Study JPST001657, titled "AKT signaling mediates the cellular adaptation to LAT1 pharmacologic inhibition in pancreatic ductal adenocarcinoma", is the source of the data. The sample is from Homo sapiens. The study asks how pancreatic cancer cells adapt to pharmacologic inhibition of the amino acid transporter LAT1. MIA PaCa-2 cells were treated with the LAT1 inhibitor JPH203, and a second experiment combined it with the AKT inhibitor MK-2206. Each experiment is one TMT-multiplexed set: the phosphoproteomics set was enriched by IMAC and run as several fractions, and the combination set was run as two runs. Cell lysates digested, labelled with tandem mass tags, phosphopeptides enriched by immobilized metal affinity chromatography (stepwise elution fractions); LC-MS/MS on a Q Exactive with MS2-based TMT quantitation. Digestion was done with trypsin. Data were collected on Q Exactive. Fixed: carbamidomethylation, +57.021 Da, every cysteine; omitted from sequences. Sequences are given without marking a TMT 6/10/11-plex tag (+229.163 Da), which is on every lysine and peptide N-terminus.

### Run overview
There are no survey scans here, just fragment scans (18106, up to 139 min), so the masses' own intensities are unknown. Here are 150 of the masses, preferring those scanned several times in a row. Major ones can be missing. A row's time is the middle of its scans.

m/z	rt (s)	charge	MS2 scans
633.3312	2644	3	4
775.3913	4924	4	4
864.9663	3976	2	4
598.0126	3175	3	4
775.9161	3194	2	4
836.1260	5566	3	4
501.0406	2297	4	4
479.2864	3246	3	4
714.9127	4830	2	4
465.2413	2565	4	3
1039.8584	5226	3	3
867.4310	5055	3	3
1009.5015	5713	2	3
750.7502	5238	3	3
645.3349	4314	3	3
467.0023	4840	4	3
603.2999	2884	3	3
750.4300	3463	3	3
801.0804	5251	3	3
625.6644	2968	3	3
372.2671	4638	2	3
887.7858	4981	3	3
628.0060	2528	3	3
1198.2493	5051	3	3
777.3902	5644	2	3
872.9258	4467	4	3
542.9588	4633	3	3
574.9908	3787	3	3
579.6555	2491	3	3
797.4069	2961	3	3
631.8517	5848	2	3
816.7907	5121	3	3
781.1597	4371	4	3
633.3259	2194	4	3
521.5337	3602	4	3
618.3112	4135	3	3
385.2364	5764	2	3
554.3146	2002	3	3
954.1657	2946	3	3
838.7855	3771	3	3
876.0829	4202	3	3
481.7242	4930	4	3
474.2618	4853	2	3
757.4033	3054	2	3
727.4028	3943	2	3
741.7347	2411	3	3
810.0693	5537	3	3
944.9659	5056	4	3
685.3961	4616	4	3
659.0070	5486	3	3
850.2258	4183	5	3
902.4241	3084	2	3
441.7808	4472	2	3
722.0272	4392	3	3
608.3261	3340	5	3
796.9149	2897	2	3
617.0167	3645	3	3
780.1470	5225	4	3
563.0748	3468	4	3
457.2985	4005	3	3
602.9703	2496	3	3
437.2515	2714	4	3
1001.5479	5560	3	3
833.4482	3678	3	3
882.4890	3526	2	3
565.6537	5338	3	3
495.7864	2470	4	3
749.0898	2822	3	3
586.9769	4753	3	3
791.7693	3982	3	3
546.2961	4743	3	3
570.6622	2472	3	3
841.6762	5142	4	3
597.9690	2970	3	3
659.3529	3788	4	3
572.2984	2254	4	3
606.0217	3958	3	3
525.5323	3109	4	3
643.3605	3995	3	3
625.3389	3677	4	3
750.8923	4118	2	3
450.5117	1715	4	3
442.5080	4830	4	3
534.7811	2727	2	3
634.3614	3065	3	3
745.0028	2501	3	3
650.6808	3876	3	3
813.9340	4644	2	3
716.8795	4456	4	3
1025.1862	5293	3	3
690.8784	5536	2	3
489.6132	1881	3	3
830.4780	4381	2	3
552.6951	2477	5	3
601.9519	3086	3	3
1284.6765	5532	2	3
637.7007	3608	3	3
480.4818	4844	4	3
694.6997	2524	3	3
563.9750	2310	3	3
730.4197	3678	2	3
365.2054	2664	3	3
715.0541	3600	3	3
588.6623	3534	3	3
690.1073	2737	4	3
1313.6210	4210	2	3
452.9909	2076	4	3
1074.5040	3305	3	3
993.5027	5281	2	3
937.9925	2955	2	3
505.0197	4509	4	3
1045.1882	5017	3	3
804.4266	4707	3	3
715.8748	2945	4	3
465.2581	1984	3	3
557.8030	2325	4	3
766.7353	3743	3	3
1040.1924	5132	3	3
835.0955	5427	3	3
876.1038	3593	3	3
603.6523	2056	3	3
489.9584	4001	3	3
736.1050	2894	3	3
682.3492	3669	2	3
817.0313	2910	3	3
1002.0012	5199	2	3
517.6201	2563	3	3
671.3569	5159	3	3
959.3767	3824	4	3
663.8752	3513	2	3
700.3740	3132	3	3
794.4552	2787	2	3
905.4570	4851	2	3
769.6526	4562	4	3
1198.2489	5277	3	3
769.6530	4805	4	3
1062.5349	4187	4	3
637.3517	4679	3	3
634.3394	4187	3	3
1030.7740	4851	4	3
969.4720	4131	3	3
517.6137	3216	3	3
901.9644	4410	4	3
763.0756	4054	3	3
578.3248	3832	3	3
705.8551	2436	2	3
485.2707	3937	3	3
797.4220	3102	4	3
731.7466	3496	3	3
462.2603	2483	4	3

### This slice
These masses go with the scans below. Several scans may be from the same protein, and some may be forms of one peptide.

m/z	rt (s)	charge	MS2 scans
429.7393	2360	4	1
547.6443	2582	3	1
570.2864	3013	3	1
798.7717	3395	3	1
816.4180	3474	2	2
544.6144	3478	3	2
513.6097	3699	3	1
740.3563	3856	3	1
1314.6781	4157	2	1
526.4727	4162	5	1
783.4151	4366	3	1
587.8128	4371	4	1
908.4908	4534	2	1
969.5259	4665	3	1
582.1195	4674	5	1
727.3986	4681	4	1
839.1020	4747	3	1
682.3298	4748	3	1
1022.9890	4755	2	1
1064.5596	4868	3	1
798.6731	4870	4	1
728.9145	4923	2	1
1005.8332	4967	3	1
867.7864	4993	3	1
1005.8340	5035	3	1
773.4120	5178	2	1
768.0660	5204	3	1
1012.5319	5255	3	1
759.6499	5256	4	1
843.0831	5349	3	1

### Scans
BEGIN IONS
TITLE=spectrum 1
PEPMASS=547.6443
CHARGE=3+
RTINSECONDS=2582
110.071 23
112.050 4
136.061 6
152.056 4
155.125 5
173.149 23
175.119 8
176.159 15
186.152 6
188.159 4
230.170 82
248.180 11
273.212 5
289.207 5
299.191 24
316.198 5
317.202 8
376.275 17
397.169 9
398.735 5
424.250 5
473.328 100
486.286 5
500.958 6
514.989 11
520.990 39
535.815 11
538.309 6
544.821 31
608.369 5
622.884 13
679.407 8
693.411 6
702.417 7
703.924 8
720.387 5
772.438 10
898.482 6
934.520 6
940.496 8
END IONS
Sequence: S(ph)PTKTDPK - 90%
Interpreted peaks: cleaved tag 230.170; y1 376.275; b1 397.169; y2 473.328; p-H3PO4(3+) 514.989; b6-H3PO4(2+) 535.815; y7(2+) 622.884; internal PTKTD 772.438; b4-H2O 934.520

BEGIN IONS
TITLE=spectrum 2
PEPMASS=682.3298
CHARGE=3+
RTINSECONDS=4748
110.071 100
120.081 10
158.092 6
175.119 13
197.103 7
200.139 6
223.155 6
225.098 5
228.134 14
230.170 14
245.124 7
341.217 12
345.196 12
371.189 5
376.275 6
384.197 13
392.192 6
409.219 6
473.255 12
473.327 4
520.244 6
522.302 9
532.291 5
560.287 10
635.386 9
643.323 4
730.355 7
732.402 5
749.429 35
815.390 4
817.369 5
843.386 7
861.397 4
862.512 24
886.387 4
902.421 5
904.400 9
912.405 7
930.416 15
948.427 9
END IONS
Sequence: DQST(ph)SMSHINLLFSR - 40%; or DQSTS(ph)MSHINLLFSR - 35%; or DQSTSMS(ph)HINLLFSR - 15%
Interpreted peaks for the leading candidate: immonium H 110.071; immonium F 120.081; y1-NH3 158.092; y1 175.119; internal SH-CO 197.103; internal IN-CO 200.139; internal SH 225.098; internal IN 228.134; cleaved tag 230.170; y2-NH3 245.124; internal INL 341.217; b1 345.196; y3-NH3 392.192; y3 409.219; b2 473.255; y4 522.302; a3 532.291; b3 560.287; y5 635.386; b4-H3PO4 643.323; b5-H3PO4 730.355; y6-NH3 732.402; y6 749.429; b6-H3PO4 861.397; y7 862.512; b7-H3PO4 948.427

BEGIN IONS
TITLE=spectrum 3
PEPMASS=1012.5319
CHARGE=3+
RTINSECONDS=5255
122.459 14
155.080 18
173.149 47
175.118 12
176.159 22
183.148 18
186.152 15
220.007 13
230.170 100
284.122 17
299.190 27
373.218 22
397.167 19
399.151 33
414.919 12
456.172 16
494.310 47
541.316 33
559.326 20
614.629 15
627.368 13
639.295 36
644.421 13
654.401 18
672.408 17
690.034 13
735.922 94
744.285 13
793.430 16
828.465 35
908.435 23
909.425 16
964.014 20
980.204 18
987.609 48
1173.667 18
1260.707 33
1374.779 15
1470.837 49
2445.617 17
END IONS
Sequence: S(ph)LELSSLAGPGEDPLSADSLGKPTR - 90%
Interpreted peaks: internal GP 155.080; y1 175.118; cleaved tag 230.170; internal PGE 284.122; y3 373.218; b1 397.167; internal PGED 399.151; y7(2+) 494.310; b3-H3PO4 541.316; b3 639.295; b4-H3PO4 654.401; y12(2+) 735.922; y13(2+) 793.430; b6-H3PO4 828.465; b6-H2O 908.435; y7 987.609; y9 1173.667; y10 1260.707; y12 1470.837

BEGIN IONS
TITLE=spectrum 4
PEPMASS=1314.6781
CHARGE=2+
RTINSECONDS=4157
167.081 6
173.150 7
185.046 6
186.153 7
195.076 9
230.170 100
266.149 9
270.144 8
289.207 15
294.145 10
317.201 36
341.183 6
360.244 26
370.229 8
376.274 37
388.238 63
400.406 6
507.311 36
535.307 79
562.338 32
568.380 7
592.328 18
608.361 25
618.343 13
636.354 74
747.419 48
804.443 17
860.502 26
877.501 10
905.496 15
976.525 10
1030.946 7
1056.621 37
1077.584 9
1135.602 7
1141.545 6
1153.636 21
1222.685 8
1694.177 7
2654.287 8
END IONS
Sequence: SAFTPATATGSSPS(ph)PVLGQGEK - 60%; or SAFTPATATGSS(ph)PSPVLGQGEK - 20%; or SAFTPATATGS(ph)SPSPVLGQGEK - 5%
Interpreted peaks for the leading candidate: cleaved tag 230.170; internal TPA 270.144; a1 289.207; b1 317.201; internal PATA 341.183; a2 360.244; b2-H2O 370.229; y1 376.274; b2 388.238; a3 507.311; b3 535.307; y3 562.338; a4 608.361; b4-H2O 618.343; b4 636.354; y5 747.419; b6 804.443; y6 860.502; a7 877.501; b7 905.496; b8 976.525; y8 1056.621; b9 1077.584; y10-H3PO4 1222.685

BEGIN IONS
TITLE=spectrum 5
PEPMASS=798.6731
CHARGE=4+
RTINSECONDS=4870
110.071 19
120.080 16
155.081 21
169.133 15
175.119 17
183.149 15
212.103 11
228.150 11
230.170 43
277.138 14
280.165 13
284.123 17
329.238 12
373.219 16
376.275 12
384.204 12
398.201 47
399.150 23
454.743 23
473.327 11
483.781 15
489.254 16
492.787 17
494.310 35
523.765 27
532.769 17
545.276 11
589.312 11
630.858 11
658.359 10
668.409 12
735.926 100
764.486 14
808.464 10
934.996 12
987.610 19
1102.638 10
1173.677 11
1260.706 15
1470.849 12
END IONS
Compared with scan 3, this peptide measures about 156.09 Da heavier. The peaks in common include scan 3's y1, y3, y7, y7(2+), y9, y10, y12 and y12(2+).
Sequence: RS(ph)LELSSLAGPGEDPLSADSLGKPTR - 90%
Interpreted peaks: internal GP 155.081; y1 175.119; internal GPG 212.103; b2-H3PO4(2+) 228.150; cleaved tag 230.170; b2(2+) 277.138; internal PGE 284.123; y3 373.219; b4(2+) 398.201; internal PGED 399.150; b5(2+) 454.743; b6-H2O(2+) 489.254; b7-H3PO4(2+) 492.787; y7(2+) 494.310; b7-H2O(2+) 532.769; b8-H2O(2+) 589.312; y10(2+) 630.858; y12(2+) 735.926; y16(2+) 934.996; y7 987.610; y8 1102.638; y9 1173.677; y10 1260.706; y12 1470.849

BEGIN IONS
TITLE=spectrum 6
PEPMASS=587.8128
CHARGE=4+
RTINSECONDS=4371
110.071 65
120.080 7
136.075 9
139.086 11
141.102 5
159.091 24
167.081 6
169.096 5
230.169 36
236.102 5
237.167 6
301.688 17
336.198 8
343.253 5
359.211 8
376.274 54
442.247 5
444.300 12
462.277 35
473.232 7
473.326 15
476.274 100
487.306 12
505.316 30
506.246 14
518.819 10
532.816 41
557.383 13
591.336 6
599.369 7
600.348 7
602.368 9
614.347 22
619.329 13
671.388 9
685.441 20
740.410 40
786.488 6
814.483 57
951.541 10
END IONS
Sequence: LTIQEHLYPAPSS(ph)PEK - 95%
Interpreted peaks: immonium H 110.071; immonium Y 136.075; internal PA-CO 141.102; internal PA 169.096; cleaved tag 230.169; y3(2+) 301.688; y4-H3PO4(2+) 336.198; b1 343.253; y1 376.274; b2 444.300; b6(2+) 476.274; y2-H2O 487.306; y2 505.316; b7(2+) 532.816; b3 557.383; y3 602.368; b8(2+) 614.347; y4-H3PO4 671.388; b4 685.441; a5 786.488; b5 814.483; b6 951.541

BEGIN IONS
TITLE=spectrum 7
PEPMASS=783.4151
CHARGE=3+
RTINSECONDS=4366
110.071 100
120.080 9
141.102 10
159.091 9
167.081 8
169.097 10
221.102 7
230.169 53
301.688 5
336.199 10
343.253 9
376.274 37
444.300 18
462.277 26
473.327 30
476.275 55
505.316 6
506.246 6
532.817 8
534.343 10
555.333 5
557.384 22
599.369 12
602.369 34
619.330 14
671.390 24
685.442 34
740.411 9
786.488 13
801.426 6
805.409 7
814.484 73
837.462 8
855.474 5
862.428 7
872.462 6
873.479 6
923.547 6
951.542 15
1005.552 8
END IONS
Same neutral mass as scan 6, at another charge and at about the same time. The peaks in common include that scan's b5, b6, b6(2+), b7(2+), y1, y2, y3 and y3(2+).
Sequence: LTIQEHLYPAPSS(ph)PEK - 90%; or LTIQEHLY(ph)PAPSSPEK - 10%
Interpreted peaks for the leading candidate: immonium H 110.071; internal PA-CO 141.102; internal PA 169.097; cleaved tag 230.169; y3(2+) 301.688; y4-H3PO4(2+) 336.199; b1 343.253; y1 376.274; b2 444.300; b6(2+) 476.275; y2 505.316; b7(2+) 532.817; b3 557.384; y3 602.369; y4-H3PO4 671.390; b4 685.442; a5 786.488; b5 814.484; y6-H3PO4 855.474; b14-H3PO4(2+) 873.479; a6 923.547; b6 951.542

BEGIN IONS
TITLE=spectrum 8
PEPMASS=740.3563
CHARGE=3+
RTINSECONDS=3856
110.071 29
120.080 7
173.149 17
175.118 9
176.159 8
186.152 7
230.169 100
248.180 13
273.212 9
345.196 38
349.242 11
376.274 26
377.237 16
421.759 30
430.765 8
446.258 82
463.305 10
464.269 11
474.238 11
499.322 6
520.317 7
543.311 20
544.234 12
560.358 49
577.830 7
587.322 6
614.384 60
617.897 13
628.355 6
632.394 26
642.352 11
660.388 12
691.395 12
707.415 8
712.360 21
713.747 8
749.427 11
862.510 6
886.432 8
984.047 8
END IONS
Sequence: RDQS(ph)TSM(ox)SHINLLFSR with an M+2 precursor - 10%; or RDQSTSM(ox)S(ph)HINLLFSR with an M+2 precursor - 10%; or RDQST(ph)SM(ox)SHINLLFSR with an M+2 precursor - 10%; or RDQSTS(ph)M(ox)SHINLLFSR with an M+2 precursor - 10%
Interpreted peaks for the leading candidate: immonium H 110.071; immonium F 120.080; y1 175.118; cleaved tag 230.169; y6 749.427; y7 862.510

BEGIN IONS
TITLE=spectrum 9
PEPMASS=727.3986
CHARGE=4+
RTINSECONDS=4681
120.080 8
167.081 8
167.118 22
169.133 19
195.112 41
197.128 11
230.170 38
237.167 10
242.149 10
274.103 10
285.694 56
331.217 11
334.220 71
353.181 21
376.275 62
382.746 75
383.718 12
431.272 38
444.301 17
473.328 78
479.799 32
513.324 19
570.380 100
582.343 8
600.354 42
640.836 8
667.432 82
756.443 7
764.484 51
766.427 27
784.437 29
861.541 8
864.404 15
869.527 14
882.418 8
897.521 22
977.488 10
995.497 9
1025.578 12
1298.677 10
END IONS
Sequence: TLS(ph)SPSLQTDGIAATPVPPPPPPK - 50%; or TLSS(ph)PSLQTDGIAATPVPPPPPPK - 45%
Interpreted peaks for the leading candidate: internal PP-CO 167.118; internal PV-CO 169.133; internal PP 195.112; internal PV 197.128; cleaved tag 230.170; y2(2+) 237.167; internal LQ 242.149; internal TDG 274.103; y3(2+) 285.694; b1 331.217; y4(2+) 334.220; y1 376.275; y5(2+) 382.746; y6(2+) 431.272; b2 444.301; y2 473.328; y7(2+) 479.799; b3-H3PO4 513.324; y3 570.380; b4-H3PO4 600.354; y4 667.432; y5 764.484; b6-H3PO4 784.437; y6 861.541; b6-H2O 864.404; b6 882.418; b7-H3PO4 897.521; b7-H2O 977.488; b7 995.497; b8-H3PO4 1025.578; b11-H3PO4 1298.677

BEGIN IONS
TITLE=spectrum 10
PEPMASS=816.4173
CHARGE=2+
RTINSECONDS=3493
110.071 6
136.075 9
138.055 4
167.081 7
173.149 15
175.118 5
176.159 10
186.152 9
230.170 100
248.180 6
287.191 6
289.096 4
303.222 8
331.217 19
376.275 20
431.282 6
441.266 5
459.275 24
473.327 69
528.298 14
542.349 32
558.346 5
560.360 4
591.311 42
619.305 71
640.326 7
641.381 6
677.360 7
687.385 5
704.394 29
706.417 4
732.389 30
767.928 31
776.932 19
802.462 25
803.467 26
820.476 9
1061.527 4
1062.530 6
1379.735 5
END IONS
Sequence: TQCIPYS(ph)PK - 99%
Interpreted peaks: immonium Y 136.075; cleaved tag 230.170; internal QC 289.096; a1 303.222; b1 331.217; y1 376.275; a2 431.282; b2-H2O 441.266; b2 459.275; y2 473.327; y3-H3PO4 542.349; a3 591.311; b3 619.305; y3 640.326; a4 704.394; b4 732.389; y5-H3PO4 802.462; b7-H3PO4 1061.527

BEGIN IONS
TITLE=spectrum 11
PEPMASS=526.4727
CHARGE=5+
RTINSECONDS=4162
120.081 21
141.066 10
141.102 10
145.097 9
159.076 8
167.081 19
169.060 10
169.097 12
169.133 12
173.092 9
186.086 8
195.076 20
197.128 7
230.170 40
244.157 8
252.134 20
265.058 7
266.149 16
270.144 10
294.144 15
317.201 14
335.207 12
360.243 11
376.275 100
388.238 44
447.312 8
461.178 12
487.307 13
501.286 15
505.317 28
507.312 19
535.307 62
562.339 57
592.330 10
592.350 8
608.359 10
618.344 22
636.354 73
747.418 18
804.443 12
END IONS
Sequence: SAFTPATATGSS(ph)PSPVLGQGEK - 30%; or SAFTPATATGSSPS(ph)PVLGQGEK - 30%; or SAFTPAT(ph)ATGSSPSPVLGQGEK - 15%; or SAFTPATAT(ph)GSSPSPVLGQGEK - 10%
Interpreted peaks for the leading candidate: immonium F 120.081; internal TG-H2O 141.066; internal PA-CO 141.102; internal AT-CO 145.097; internal TG 159.076; internal PA 169.097; internal PV-CO 169.133; internal AT 173.092; internal GQ 186.086; internal PV 197.128; cleaved tag 230.170; y2-H2O(2+) 244.157; internal TPA-H2O 252.134; internal S(ph)P 265.058; internal TPA 270.144; b1 317.201; a2 360.243; y1 376.275; b2 388.238; y2-H2O 487.307; y2 505.317; a3 507.312; b3 535.307; y3 562.339; a4 608.359; b4-H2O 618.344; b4 636.354; y5 747.418; b6 804.443

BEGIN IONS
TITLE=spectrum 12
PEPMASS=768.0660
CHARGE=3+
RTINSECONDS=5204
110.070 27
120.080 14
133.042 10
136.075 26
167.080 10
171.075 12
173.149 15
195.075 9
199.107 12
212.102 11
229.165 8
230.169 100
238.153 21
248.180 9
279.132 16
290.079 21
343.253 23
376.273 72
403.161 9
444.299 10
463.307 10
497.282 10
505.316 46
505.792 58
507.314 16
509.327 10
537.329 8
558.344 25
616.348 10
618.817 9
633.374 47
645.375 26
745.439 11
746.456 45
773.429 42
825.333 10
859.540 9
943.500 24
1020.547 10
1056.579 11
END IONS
Sequence: LTNSQTS(ph)LCEILQEK - 70%; or LTNSQT(ph)SLCEILQEK - 30%
Interpreted peaks for the leading candidate: immonium C(cam) 133.042; cleaved tag 230.169; internal CE 290.079; b1 343.253; y1 376.273; internal LCE 403.161; b2 444.299; y2 505.316; b3 558.344; y3-NH3 616.348; y3 633.374; b4 645.375; a5 745.439; y4 746.456; b5 773.429; y5 859.540; b7-H3PO4 943.500; b8-H3PO4 1056.579

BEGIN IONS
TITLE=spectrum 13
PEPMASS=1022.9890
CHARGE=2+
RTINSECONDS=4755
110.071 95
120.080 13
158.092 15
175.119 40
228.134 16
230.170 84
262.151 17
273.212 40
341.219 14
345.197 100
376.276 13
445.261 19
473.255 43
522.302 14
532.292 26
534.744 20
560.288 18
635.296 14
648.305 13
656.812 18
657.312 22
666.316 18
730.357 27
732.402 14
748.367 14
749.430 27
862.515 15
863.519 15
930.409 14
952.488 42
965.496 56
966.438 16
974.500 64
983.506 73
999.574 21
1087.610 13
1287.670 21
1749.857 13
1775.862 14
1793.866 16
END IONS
Sequence: DQSTSMS(ph)HINLLFSR - 90%
Interpreted peaks: immonium H 110.071; immonium F 120.080; y1-NH3 158.092; y1 175.119; internal IN 228.134; cleaved tag 230.170; y2 262.151; internal INL 341.219; b1 345.197; a2 445.261; b2 473.255; y4 522.302; a3 532.292; b3 560.288; b10-H3PO4(2+) 656.812; b10-H3PO4(2+) iso1 657.312; b5-H2O 730.357; y6-NH3 732.402; b5 748.367; y6 749.430; y7 862.515; y7 iso1 863.519; y8 999.574

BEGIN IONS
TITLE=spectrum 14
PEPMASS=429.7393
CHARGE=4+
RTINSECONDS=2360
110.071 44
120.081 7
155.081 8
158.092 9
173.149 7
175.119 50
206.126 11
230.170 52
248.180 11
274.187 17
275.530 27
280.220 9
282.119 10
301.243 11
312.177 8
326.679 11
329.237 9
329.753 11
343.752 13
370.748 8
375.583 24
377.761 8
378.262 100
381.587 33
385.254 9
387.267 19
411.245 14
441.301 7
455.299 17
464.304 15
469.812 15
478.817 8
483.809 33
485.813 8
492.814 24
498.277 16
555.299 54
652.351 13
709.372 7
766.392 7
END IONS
Sequence: VKS(ph)PGGPGSHVR - 99%
Interpreted peaks: immonium H 110.071; internal PG 155.081; y1-NH3 158.092; y1 175.119; y3(2+) 206.126; cleaved tag 230.170; y2 274.187; internal GSH 282.119; a1 301.243; y6(2+) 326.679; b1 329.237; b2(2+) 343.752; b3-H3PO4(2+) 378.262; y3 411.245; b5-H3PO4(2+) 455.299; b6-H3PO4(2+) 483.809; y4 498.277; y5 555.299; y6 652.351; y7 709.372; y8 766.392

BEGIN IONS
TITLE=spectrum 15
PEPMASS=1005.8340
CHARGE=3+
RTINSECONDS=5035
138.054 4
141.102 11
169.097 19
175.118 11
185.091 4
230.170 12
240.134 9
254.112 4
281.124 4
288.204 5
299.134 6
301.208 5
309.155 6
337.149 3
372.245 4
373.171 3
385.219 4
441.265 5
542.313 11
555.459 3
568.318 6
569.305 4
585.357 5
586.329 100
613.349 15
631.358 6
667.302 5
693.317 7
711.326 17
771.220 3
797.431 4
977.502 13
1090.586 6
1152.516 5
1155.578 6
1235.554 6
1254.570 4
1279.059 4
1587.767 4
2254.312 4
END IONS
Sequence: AAS(ph)TAPSSTSTPAASSAGLIYIDPSNLR - 85%
Interpreted peaks: internal AP-CO 141.102; internal AP 169.097; y1 175.118; internal PS 185.091; cleaved tag 230.170; internal PAA 240.134; internal PSN-H2O 281.124; y2 288.204; internal PSN 299.134; b1 301.208; b2 372.245; internal PSST 373.171; y3-NH3 385.219; b3-H3PO4 441.265; b4-H3PO4 542.313; y5-H2O 568.318; y5-NH3 569.305; y5 586.329; b5-H3PO4 613.349; b5-H2O 693.317; b5 711.326; b7-H3PO4 797.431; y8 977.502; y9 1090.586; b10-H2O 1152.516

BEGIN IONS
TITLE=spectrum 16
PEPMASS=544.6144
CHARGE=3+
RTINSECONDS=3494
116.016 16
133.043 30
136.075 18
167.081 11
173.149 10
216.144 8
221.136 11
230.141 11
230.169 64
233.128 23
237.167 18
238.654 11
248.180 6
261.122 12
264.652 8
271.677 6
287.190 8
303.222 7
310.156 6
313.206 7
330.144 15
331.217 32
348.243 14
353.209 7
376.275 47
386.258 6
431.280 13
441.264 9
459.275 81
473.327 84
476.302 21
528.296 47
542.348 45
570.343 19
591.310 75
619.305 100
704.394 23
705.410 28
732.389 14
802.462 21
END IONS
Same neutral mass as scan 10, at another charge and at about the same time. Recurring here: that scan's b1, b2, b3, b4, y1 and y2.
Sequence: TQCIPYS(ph)PK - 99%
Interpreted peaks: immonium C(cam) 133.043; immonium Y 136.075; cleaved tag 230.169; internal PY-CO 233.128; y2(2+) 237.167; internal PY 261.122; y3-H3PO4(2+) 271.677; a1 303.222; b1 331.217; y4-H3PO4(2+) 353.209; y1 376.275; a2 431.280; b2-H2O 441.264; b2 459.275; y2 473.327; y3-H3PO4 542.348; a3 591.310; b3 619.305; a4 704.394; y4-H3PO4 705.410; b4 732.389; y5-H3PO4 802.462

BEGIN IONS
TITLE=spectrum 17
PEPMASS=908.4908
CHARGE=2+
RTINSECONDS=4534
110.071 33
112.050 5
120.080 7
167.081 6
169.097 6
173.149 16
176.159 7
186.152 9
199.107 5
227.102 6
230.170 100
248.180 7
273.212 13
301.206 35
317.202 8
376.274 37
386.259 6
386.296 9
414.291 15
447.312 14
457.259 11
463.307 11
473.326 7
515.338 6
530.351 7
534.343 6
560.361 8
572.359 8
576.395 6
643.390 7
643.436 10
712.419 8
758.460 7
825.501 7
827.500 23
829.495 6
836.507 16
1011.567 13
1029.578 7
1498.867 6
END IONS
Sequence: AITGAS(ph)LADIM(ox)AK - 99%
Interpreted peaks: cleaved tag 230.170; a1 273.212; b1 301.206; y1 376.274; a2 386.296; b2 414.291; y2 447.312; b3 515.338; y3-CH4SO 530.351; b4 572.359; b5 643.390; y4-CH4SO 643.436; b6-H3PO4 712.419; y5-CH4SO 758.460; b7-H3PO4 825.501; y6-CH4SO 829.495; b9-H3PO4 1011.567

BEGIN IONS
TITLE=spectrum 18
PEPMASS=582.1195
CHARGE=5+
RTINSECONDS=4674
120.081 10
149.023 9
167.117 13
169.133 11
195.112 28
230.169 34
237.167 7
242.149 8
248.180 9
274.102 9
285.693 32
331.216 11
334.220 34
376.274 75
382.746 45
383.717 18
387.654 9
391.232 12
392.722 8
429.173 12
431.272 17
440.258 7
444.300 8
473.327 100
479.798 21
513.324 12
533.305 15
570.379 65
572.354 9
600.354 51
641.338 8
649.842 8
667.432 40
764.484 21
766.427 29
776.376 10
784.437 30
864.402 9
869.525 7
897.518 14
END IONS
Sequence: TLS(ph)SPSLQTDGIAATPVPPPPPPK - 50%; or TLSS(ph)PSLQTDGIAATPVPPPPPPK - 50%
Interpreted peaks for the leading candidate: internal PP-CO 167.117; internal PP 195.112; cleaved tag 230.169; y2(2+) 237.167; internal LQ 242.149; internal TDG 274.102; y3(2+) 285.693; b1 331.216; y4(2+) 334.220; y1 376.274; y5(2+) 382.746; internal PVPP 391.232; y6(2+) 431.272; b2 444.300; y2 473.327; y7(2+) 479.798; b3-H3PO4 513.324; y3 570.379; b4-H3PO4 600.354; y4 667.432; y5 764.484; b6-H3PO4 784.437; b6-H2O 864.402; b7-H3PO4 897.518

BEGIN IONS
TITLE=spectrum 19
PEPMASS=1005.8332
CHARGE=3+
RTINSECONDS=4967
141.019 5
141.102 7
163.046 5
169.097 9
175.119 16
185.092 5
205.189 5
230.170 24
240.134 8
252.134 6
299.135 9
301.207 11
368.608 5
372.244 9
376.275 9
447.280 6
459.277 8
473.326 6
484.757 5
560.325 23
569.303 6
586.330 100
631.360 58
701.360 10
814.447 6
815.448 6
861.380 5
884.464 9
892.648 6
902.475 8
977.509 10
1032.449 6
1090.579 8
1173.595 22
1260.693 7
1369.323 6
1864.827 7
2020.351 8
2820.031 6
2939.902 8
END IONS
Sequence: AASTAPSSTST(ph)PAASSAGLIYIDPSNLR - 40%; or AASTAPSSTS(ph)TPAASSAGLIYIDPSNLR - 25%; or AASTAPSST(ph)STPAASSAGLIYIDPSNLR - 15%; or AASTAPSSTSTPAAS(ph)SAGLIYIDPSNLR - 10%
Interpreted peaks for the leading candidate: internal AP-CO 141.102; internal AP 169.097; y1 175.119; internal PS 185.092; cleaved tag 230.170; internal PAA 240.134; internal PSN 299.135; b1 301.207; b2 372.244; b3 459.277; b4 560.325; y5-NH3 569.303; y5 586.330; b5 631.360; y6 701.360; y7 814.447; b7 815.448; b8-H2O 884.464; b8 902.475; y8 977.509; b11-H3PO4 1173.595; y11 1260.693

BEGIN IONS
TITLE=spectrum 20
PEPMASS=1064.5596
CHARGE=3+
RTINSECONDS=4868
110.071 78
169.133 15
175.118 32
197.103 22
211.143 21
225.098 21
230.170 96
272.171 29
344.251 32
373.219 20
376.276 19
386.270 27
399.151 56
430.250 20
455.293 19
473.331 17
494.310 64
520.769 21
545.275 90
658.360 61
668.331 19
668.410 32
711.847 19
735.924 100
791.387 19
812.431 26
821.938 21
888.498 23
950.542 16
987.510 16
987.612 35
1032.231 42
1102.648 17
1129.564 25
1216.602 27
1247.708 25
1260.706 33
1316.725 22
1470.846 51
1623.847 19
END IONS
The same neutral mass as scan 5, at another charge and at about the same time. The peaks in common include scan 5's y1, y3, y7, y7(2+), y8, y10, y12 and y12(2+).
Sequence: RS(ph)LELSSLAGPGEDPLSADSLGKPTR - 70%; or RSLELS(ph)SLAGPGEDPLSADSLGKPTR - 10%; or RSLELSS(ph)LAGPGEDPLSADSLGKPTR - 10%
Interpreted peaks for the leading candidate: y1 175.118; cleaved tag 230.170; y3 373.219; b1 386.270; internal PGED 399.151; b2-H3PO4 455.293; y7(2+) 494.310; y12(2+) 735.924; b14-H3PO4(2+) 812.431; y7 987.612; y8 1102.648; y10 1260.706; y12 1470.846; b14-H3PO4 1623.847

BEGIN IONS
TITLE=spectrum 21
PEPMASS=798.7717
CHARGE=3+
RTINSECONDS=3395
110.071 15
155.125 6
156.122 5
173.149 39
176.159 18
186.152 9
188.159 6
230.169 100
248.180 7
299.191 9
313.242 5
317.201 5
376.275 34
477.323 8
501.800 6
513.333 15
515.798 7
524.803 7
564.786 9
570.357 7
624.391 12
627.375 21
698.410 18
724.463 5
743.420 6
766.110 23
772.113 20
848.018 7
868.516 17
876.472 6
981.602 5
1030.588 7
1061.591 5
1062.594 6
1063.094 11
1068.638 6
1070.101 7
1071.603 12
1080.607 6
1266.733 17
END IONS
Sequence: SS(ph)SEAKPTSLGLAGGHK - 45%; or SSS(ph)EAKPTSLGLAGGHK - 40%; or S(ph)SSEAKPTSLGLAGGHK - 15%
Interpreted peaks for the leading candidate: immonium H 110.071; cleaved tag 230.169; b1 317.201; y1 376.275; y2 513.333; b6-H3PO4(2+) 515.798; b6(2+) 564.786; y3 570.357; y4 627.375; y5 698.410; b11-H3PO4(2+) 743.420; p-H3PO4(3+) 766.110; y13(2+) 848.018; y7 868.516; y8 981.602; b6-H3PO4 1030.588; y9 1068.638; y11 1266.733

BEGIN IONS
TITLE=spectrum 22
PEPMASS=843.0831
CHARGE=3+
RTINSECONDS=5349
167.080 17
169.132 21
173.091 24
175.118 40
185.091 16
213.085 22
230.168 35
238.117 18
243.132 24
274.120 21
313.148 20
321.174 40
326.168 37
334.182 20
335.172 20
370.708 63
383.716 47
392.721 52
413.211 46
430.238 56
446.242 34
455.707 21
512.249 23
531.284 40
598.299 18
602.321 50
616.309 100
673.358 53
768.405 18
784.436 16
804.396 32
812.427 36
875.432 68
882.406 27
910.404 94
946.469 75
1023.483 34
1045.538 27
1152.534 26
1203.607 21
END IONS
Sequence: TDTS(ph)PVLETAGTVAAMAATPSAR - 80%; or TDT(ph)SPVLETAGTVAAMAATPSAR - 20%
Interpreted peaks for the leading candidate: internal PS-H2O 167.080; internal TA 173.091; y1 175.118; internal PS 185.091; cleaved tag 230.168; internal LE 243.132; internal AAM 274.120; y4-NH3 413.211; y4 430.238; b2 446.242; y5 531.284; y6 602.321; b4-H3PO4 616.309; y7 673.358; y8 804.396; b6-H3PO4 812.427; y9 875.432; a6 882.406; b6 910.404; y10 946.469; b7 1023.483; y11 1045.538; b8 1152.534; y13 1203.607

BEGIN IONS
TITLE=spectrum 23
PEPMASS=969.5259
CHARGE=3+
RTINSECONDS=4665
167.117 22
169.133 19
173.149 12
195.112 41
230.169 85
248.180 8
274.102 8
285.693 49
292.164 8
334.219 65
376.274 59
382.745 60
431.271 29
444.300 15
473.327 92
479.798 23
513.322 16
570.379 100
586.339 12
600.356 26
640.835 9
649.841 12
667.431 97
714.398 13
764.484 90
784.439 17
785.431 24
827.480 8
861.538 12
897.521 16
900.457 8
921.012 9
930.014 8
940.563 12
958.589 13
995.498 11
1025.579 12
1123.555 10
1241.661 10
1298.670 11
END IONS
Sequence: TLSS(ph)PSLQTDGIAATPVPPPPPPK - 50%; or TLS(ph)SPSLQTDGIAATPVPPPPPPK - 40%
Interpreted peaks for the leading candidate: internal PP-CO 167.117; internal PP 195.112; cleaved tag 230.169; internal TDG 274.102; y3(2+) 285.693; internal PPP 292.164; y4(2+) 334.219; y1 376.274; y5(2+) 382.745; y6(2+) 431.271; b2 444.300; y2 473.327; y7(2+) 479.798; b3-H2O 513.322; y3 570.379; b4-H3PO4 600.356; y4 667.431; y5 764.484; b6-H3PO4 784.439; y6 861.538; b7-H3PO4 897.521; y7 958.589; b7 995.498; b8-H3PO4 1025.579; b8 1123.555; b10-H3PO4 1241.661; b11-H3PO4 1298.670

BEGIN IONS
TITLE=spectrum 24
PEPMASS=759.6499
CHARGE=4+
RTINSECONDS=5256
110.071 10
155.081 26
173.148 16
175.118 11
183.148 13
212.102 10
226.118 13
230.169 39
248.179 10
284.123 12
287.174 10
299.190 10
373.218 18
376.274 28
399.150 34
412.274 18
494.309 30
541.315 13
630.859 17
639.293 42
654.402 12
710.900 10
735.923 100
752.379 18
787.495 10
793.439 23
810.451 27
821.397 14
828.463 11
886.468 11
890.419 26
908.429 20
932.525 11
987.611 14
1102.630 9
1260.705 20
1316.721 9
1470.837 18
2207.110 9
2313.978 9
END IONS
Same neutral mass as scan 3, in a different charge state and at about the same time. The peaks in common include scan 3's y1, y3, y7, y7(2+), y10, y12, y12(2+) and y13(2+).
Sequence: S(ph)LELSSLAGPGEDPLSADSLGKPTR - 99%
Interpreted peaks: internal GP 155.081; y1 175.118; internal GPG 212.102; internal AGP 226.118; cleaved tag 230.169; internal PGE 284.123; y3 373.218; internal PGED 399.150; b2-H3PO4 412.274; y7(2+) 494.309; b3-H3PO4 541.315; y10(2+) 630.859; b3 639.293; b4-H3PO4 654.402; y12(2+) 735.923; b4 752.379; y5 787.495; y13(2+) 793.439; b5-H2O 821.397; b6-H3PO4 828.463; y15(2+) 886.468; b6-H2O 908.429; y7 987.611; y8 1102.630; y10 1260.705; y12 1470.837

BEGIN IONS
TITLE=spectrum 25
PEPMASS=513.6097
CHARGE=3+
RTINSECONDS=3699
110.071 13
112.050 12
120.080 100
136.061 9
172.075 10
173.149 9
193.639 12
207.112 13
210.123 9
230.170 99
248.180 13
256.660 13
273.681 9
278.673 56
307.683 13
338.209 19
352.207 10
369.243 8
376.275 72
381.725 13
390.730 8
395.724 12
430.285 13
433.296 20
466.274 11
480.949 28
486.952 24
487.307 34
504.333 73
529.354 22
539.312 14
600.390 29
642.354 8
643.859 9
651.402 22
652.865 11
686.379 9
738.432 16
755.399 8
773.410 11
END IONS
Sequence: RTS(ph)FSFQK - 80%; or RT(ph)SFSFQK - 15%
Interpreted peaks for the leading candidate: immonium F 120.080; b1(2+) 193.639; cleaved tag 230.170; b3-H3PO4(2+) 278.673; b4-H3PO4(2+) 352.207; y1 376.275; b5-H3PO4(2+) 395.724; p-H3PO4(3+) 480.949; y2-NH3 487.307; y2 504.333; y3 651.402; y4 738.432

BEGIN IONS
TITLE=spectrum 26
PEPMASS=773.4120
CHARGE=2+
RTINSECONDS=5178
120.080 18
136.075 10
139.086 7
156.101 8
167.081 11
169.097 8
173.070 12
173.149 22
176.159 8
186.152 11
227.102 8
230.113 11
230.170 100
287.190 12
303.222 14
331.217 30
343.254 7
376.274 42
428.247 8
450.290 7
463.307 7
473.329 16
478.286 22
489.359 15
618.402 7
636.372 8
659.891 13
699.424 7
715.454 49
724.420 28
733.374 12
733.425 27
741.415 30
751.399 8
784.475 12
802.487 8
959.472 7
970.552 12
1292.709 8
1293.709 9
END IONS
Sequence: TFWS(ph)PELK - 99%
Interpreted peaks: immonium F 120.080; internal PE 227.102; cleaved tag 230.170; a1 303.222; b1 331.217; y1 376.274; a2 450.290; b2 478.286; y2 489.359; y3 618.402; a3 636.372; y4 715.454; p-H3PO4(2+) 724.420; y5-H3PO4 784.475; b6-H3PO4 959.472; y6-H3PO4 970.552

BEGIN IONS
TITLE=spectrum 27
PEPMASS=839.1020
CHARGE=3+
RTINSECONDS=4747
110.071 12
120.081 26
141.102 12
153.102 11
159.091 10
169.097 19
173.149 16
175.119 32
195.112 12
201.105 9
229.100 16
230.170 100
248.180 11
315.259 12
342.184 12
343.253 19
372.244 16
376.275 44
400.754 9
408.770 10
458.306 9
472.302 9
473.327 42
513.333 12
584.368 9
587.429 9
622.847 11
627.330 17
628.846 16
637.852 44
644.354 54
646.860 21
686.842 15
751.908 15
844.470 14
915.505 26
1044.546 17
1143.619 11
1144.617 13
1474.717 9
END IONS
Sequence: KSS(ph)TVSEDVEATVPMLQR - 75%; or KS(ph)STVSEDVEATVPMLQR - 20%
Interpreted peaks for the leading candidate: y1 175.119; cleaved tag 230.170; internal PML 342.184; b3-H3PO4(2+) 372.244; b5-H3PO4(2+) 472.302; b1 587.429; y5-NH3 627.330; b8-H3PO4(2+) 637.852; y5 644.354; b8(2+) 686.842; b10-H3PO4(2+) 751.908; y7 844.470; y8 915.505; y9 1044.546; y10 1143.619; y10 iso1 1144.617; y13 1474.717

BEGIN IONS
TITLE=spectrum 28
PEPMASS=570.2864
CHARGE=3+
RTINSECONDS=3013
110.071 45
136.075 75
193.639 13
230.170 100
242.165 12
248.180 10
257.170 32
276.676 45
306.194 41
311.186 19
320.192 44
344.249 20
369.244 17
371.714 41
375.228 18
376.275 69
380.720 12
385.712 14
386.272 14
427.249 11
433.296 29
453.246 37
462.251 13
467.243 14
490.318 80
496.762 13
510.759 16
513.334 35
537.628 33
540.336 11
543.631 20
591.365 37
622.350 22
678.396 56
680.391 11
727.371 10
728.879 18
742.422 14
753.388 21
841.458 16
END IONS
Sequence: RPS(ph)SMYSTGGK - 90%; or RPSS(ph)MYSTGGK - 5%
Interpreted peaks for the leading candidate: immonium Y 136.075; b1(2+) 193.639; cleaved tag 230.170; b2(2+) 242.165; b3-H3PO4(2+) 276.676; b4-H3PO4(2+) 320.192; y1 376.275; b5-H3PO4(2+) 385.712; b1 386.272; y2 433.296; b6-H3PO4(2+) 467.243; y3 490.318; b7-H3PO4(2+) 510.759; p-H3PO4(3+) 537.628; y4 591.365; y5 678.396; y6 841.458

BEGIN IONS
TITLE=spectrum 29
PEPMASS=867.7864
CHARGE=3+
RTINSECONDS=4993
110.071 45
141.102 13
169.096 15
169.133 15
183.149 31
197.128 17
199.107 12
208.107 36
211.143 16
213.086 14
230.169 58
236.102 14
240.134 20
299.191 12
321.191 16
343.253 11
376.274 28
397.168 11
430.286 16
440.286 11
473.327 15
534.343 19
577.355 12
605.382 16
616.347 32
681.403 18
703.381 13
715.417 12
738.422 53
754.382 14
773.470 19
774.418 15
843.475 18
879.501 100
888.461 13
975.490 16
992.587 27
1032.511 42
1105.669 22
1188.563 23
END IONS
Sequence: ASLDSAGGSGSS(ph)PILLPTPVVGGPR - 80%; or ASLDSAGGSGS(ph)SPILLPTPVVGGPR - 10%
Interpreted peaks for the leading candidate: cleaved tag 230.169; a3 473.327; b4 616.347; y7 681.403; b5 703.381; b6 774.418; y9 879.501; b8 888.461; b9 975.490; y10 992.587; b10 1032.511; y11 1105.669; b12-H3PO4 1188.563

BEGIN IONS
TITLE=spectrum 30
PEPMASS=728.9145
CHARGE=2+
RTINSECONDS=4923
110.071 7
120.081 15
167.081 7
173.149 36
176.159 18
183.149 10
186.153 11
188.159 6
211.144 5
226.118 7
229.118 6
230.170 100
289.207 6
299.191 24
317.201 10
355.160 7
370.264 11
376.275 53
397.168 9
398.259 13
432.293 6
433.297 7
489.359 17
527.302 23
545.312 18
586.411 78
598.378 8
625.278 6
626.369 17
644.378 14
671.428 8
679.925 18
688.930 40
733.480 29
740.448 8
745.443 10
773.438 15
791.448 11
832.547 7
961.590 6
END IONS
Sequence: S(ph)VEVFPLK - 99%
Interpreted peaks: immonium F 120.081; internal PL-CO 183.149; internal PL 211.144; internal VE 229.118; cleaved tag 230.170; y1 376.275; b1 397.168; b2-H3PO4 398.259; y2 489.359; b3-H3PO4 527.302; y3 586.411; b3 625.278; b4-H3PO4 626.369; p-H3PO4(2+) 679.925; y4 733.480; b5-H3PO4 773.438; y5 832.547; y6 961.590

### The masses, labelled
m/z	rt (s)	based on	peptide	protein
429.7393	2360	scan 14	VKS(ph)PGGPGSHVR	TRIM3
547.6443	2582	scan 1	S(ph)PTKTDPK	ZNF326
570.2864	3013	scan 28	RPS(ph)SMYSTGGK (site uncertain)	TRIM3
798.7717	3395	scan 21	SS(ph)SEAKPTSLGLAGGHK (site uncertain)	CIC
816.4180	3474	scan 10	TQCIPYS(ph)PK	TAF1D
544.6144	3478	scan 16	TQCIPYS(ph)PK	TAF1D
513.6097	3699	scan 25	RTS(ph)FSFQK (site uncertain)	MAPKAP1
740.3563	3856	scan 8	RDQS(ph)TSM(ox)SHINLLFSR with an M+2 precursor (only a guess)	FAM171A1, if the peptide is right
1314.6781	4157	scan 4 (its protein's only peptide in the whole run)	SAFTPATATGSSPS(ph)PVLGQGEK (site uncertain)	ITSN1 (rests on one peptide)
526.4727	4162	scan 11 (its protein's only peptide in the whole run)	SAFTPATATGSS(ph)PSPVLGQGEK (only a guess)	ITSN1, if the peptide is right (rests on one peptide)
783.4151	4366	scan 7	LTIQEHLYPAPSS(ph)PEK (site uncertain)	FAM171A1
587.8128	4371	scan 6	LTIQEHLYPAPSS(ph)PEK	FAM171A1
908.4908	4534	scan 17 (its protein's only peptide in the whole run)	AITGAS(ph)LADIM(ox)AK	RPL24 (rests on one peptide)
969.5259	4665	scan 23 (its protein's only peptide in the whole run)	TLSS(ph)PSLQTDGIAATPVPPPPPPK (site uncertain)	DOCK5 (rests on one peptide)
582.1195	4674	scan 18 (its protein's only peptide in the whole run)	TLS(ph)SPSLQTDGIAATPVPPPPPPK (site uncertain)	DOCK5 (rests on one peptide)
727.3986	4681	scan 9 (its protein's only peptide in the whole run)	TLS(ph)SPSLQTDGIAATPVPPPPPPK (site uncertain)	DOCK5 (rests on one peptide)
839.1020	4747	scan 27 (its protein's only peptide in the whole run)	KSS(ph)TVSEDVEATVPMLQR (site uncertain)	LRRC8A (rests on one peptide)
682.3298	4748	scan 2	DQST(ph)SMSHINLLFSR (site uncertain)	FAM171A1
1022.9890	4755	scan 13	DQSTSMS(ph)HINLLFSR	FAM171A1
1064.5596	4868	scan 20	RS(ph)LELSSLAGPGEDPLSADSLGKPTR (site uncertain)	MTMR3
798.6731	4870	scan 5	RS(ph)LELSSLAGPGEDPLSADSLGKPTR	MTMR3
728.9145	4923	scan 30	S(ph)VEVFPLK	FAM171A1
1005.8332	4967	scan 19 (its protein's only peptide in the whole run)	AASTAPSSTST(ph)PAASSAGLIYIDPSNLR (site uncertain)	UBR5 (rests on one peptide)
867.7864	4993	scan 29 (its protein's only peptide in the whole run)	ASLDSAGGSGSS(ph)PILLPTPVVGGPR (site uncertain)	RTKN (rests on one peptide)
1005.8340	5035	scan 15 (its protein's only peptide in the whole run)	AAS(ph)TAPSSTSTPAASSAGLIYIDPSNLR	UBR5 (rests on one peptide)
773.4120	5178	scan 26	TFWS(ph)PELK	ERC1 (or a close relative)
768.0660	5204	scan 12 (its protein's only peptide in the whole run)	LTNSQTS(ph)LCEILQEK (site uncertain)	ADCY9 (rests on one peptide)
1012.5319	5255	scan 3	S(ph)LELSSLAGPGEDPLSADSLGKPTR	MTMR3
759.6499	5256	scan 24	S(ph)LELSSLAGPGEDPLSADSLGKPTR	MTMR3
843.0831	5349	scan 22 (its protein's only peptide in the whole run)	TDTS(ph)PVLETAGTVAAMAATPSAR (site uncertain)	TRUB1 (rests on one peptide)

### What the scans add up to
- Scans 2, 6, 7, 13 and 30: 3 peptides of Protein FAM171A1 (FAM171A1, Q5VUB5). These scans cover residues 354-368, 460-467 and 513-528 of its 890 residues. Scan 8 may belong here too.
- Scans 3, 5, 20 and 24: 2 peptides of Phosphatidylinositol-3,5-bisphosphate 3-phosphatase MTMR3 (MTMR3, Q13615). These scans cover residues 646-671 of its 1198 residues.
- Scans 14 and 28: 2 peptides of Tripartite motif-containing protein 3 (TRIM3, O75382). These scans cover residues 435-446 and 452-462 of its 744 residues.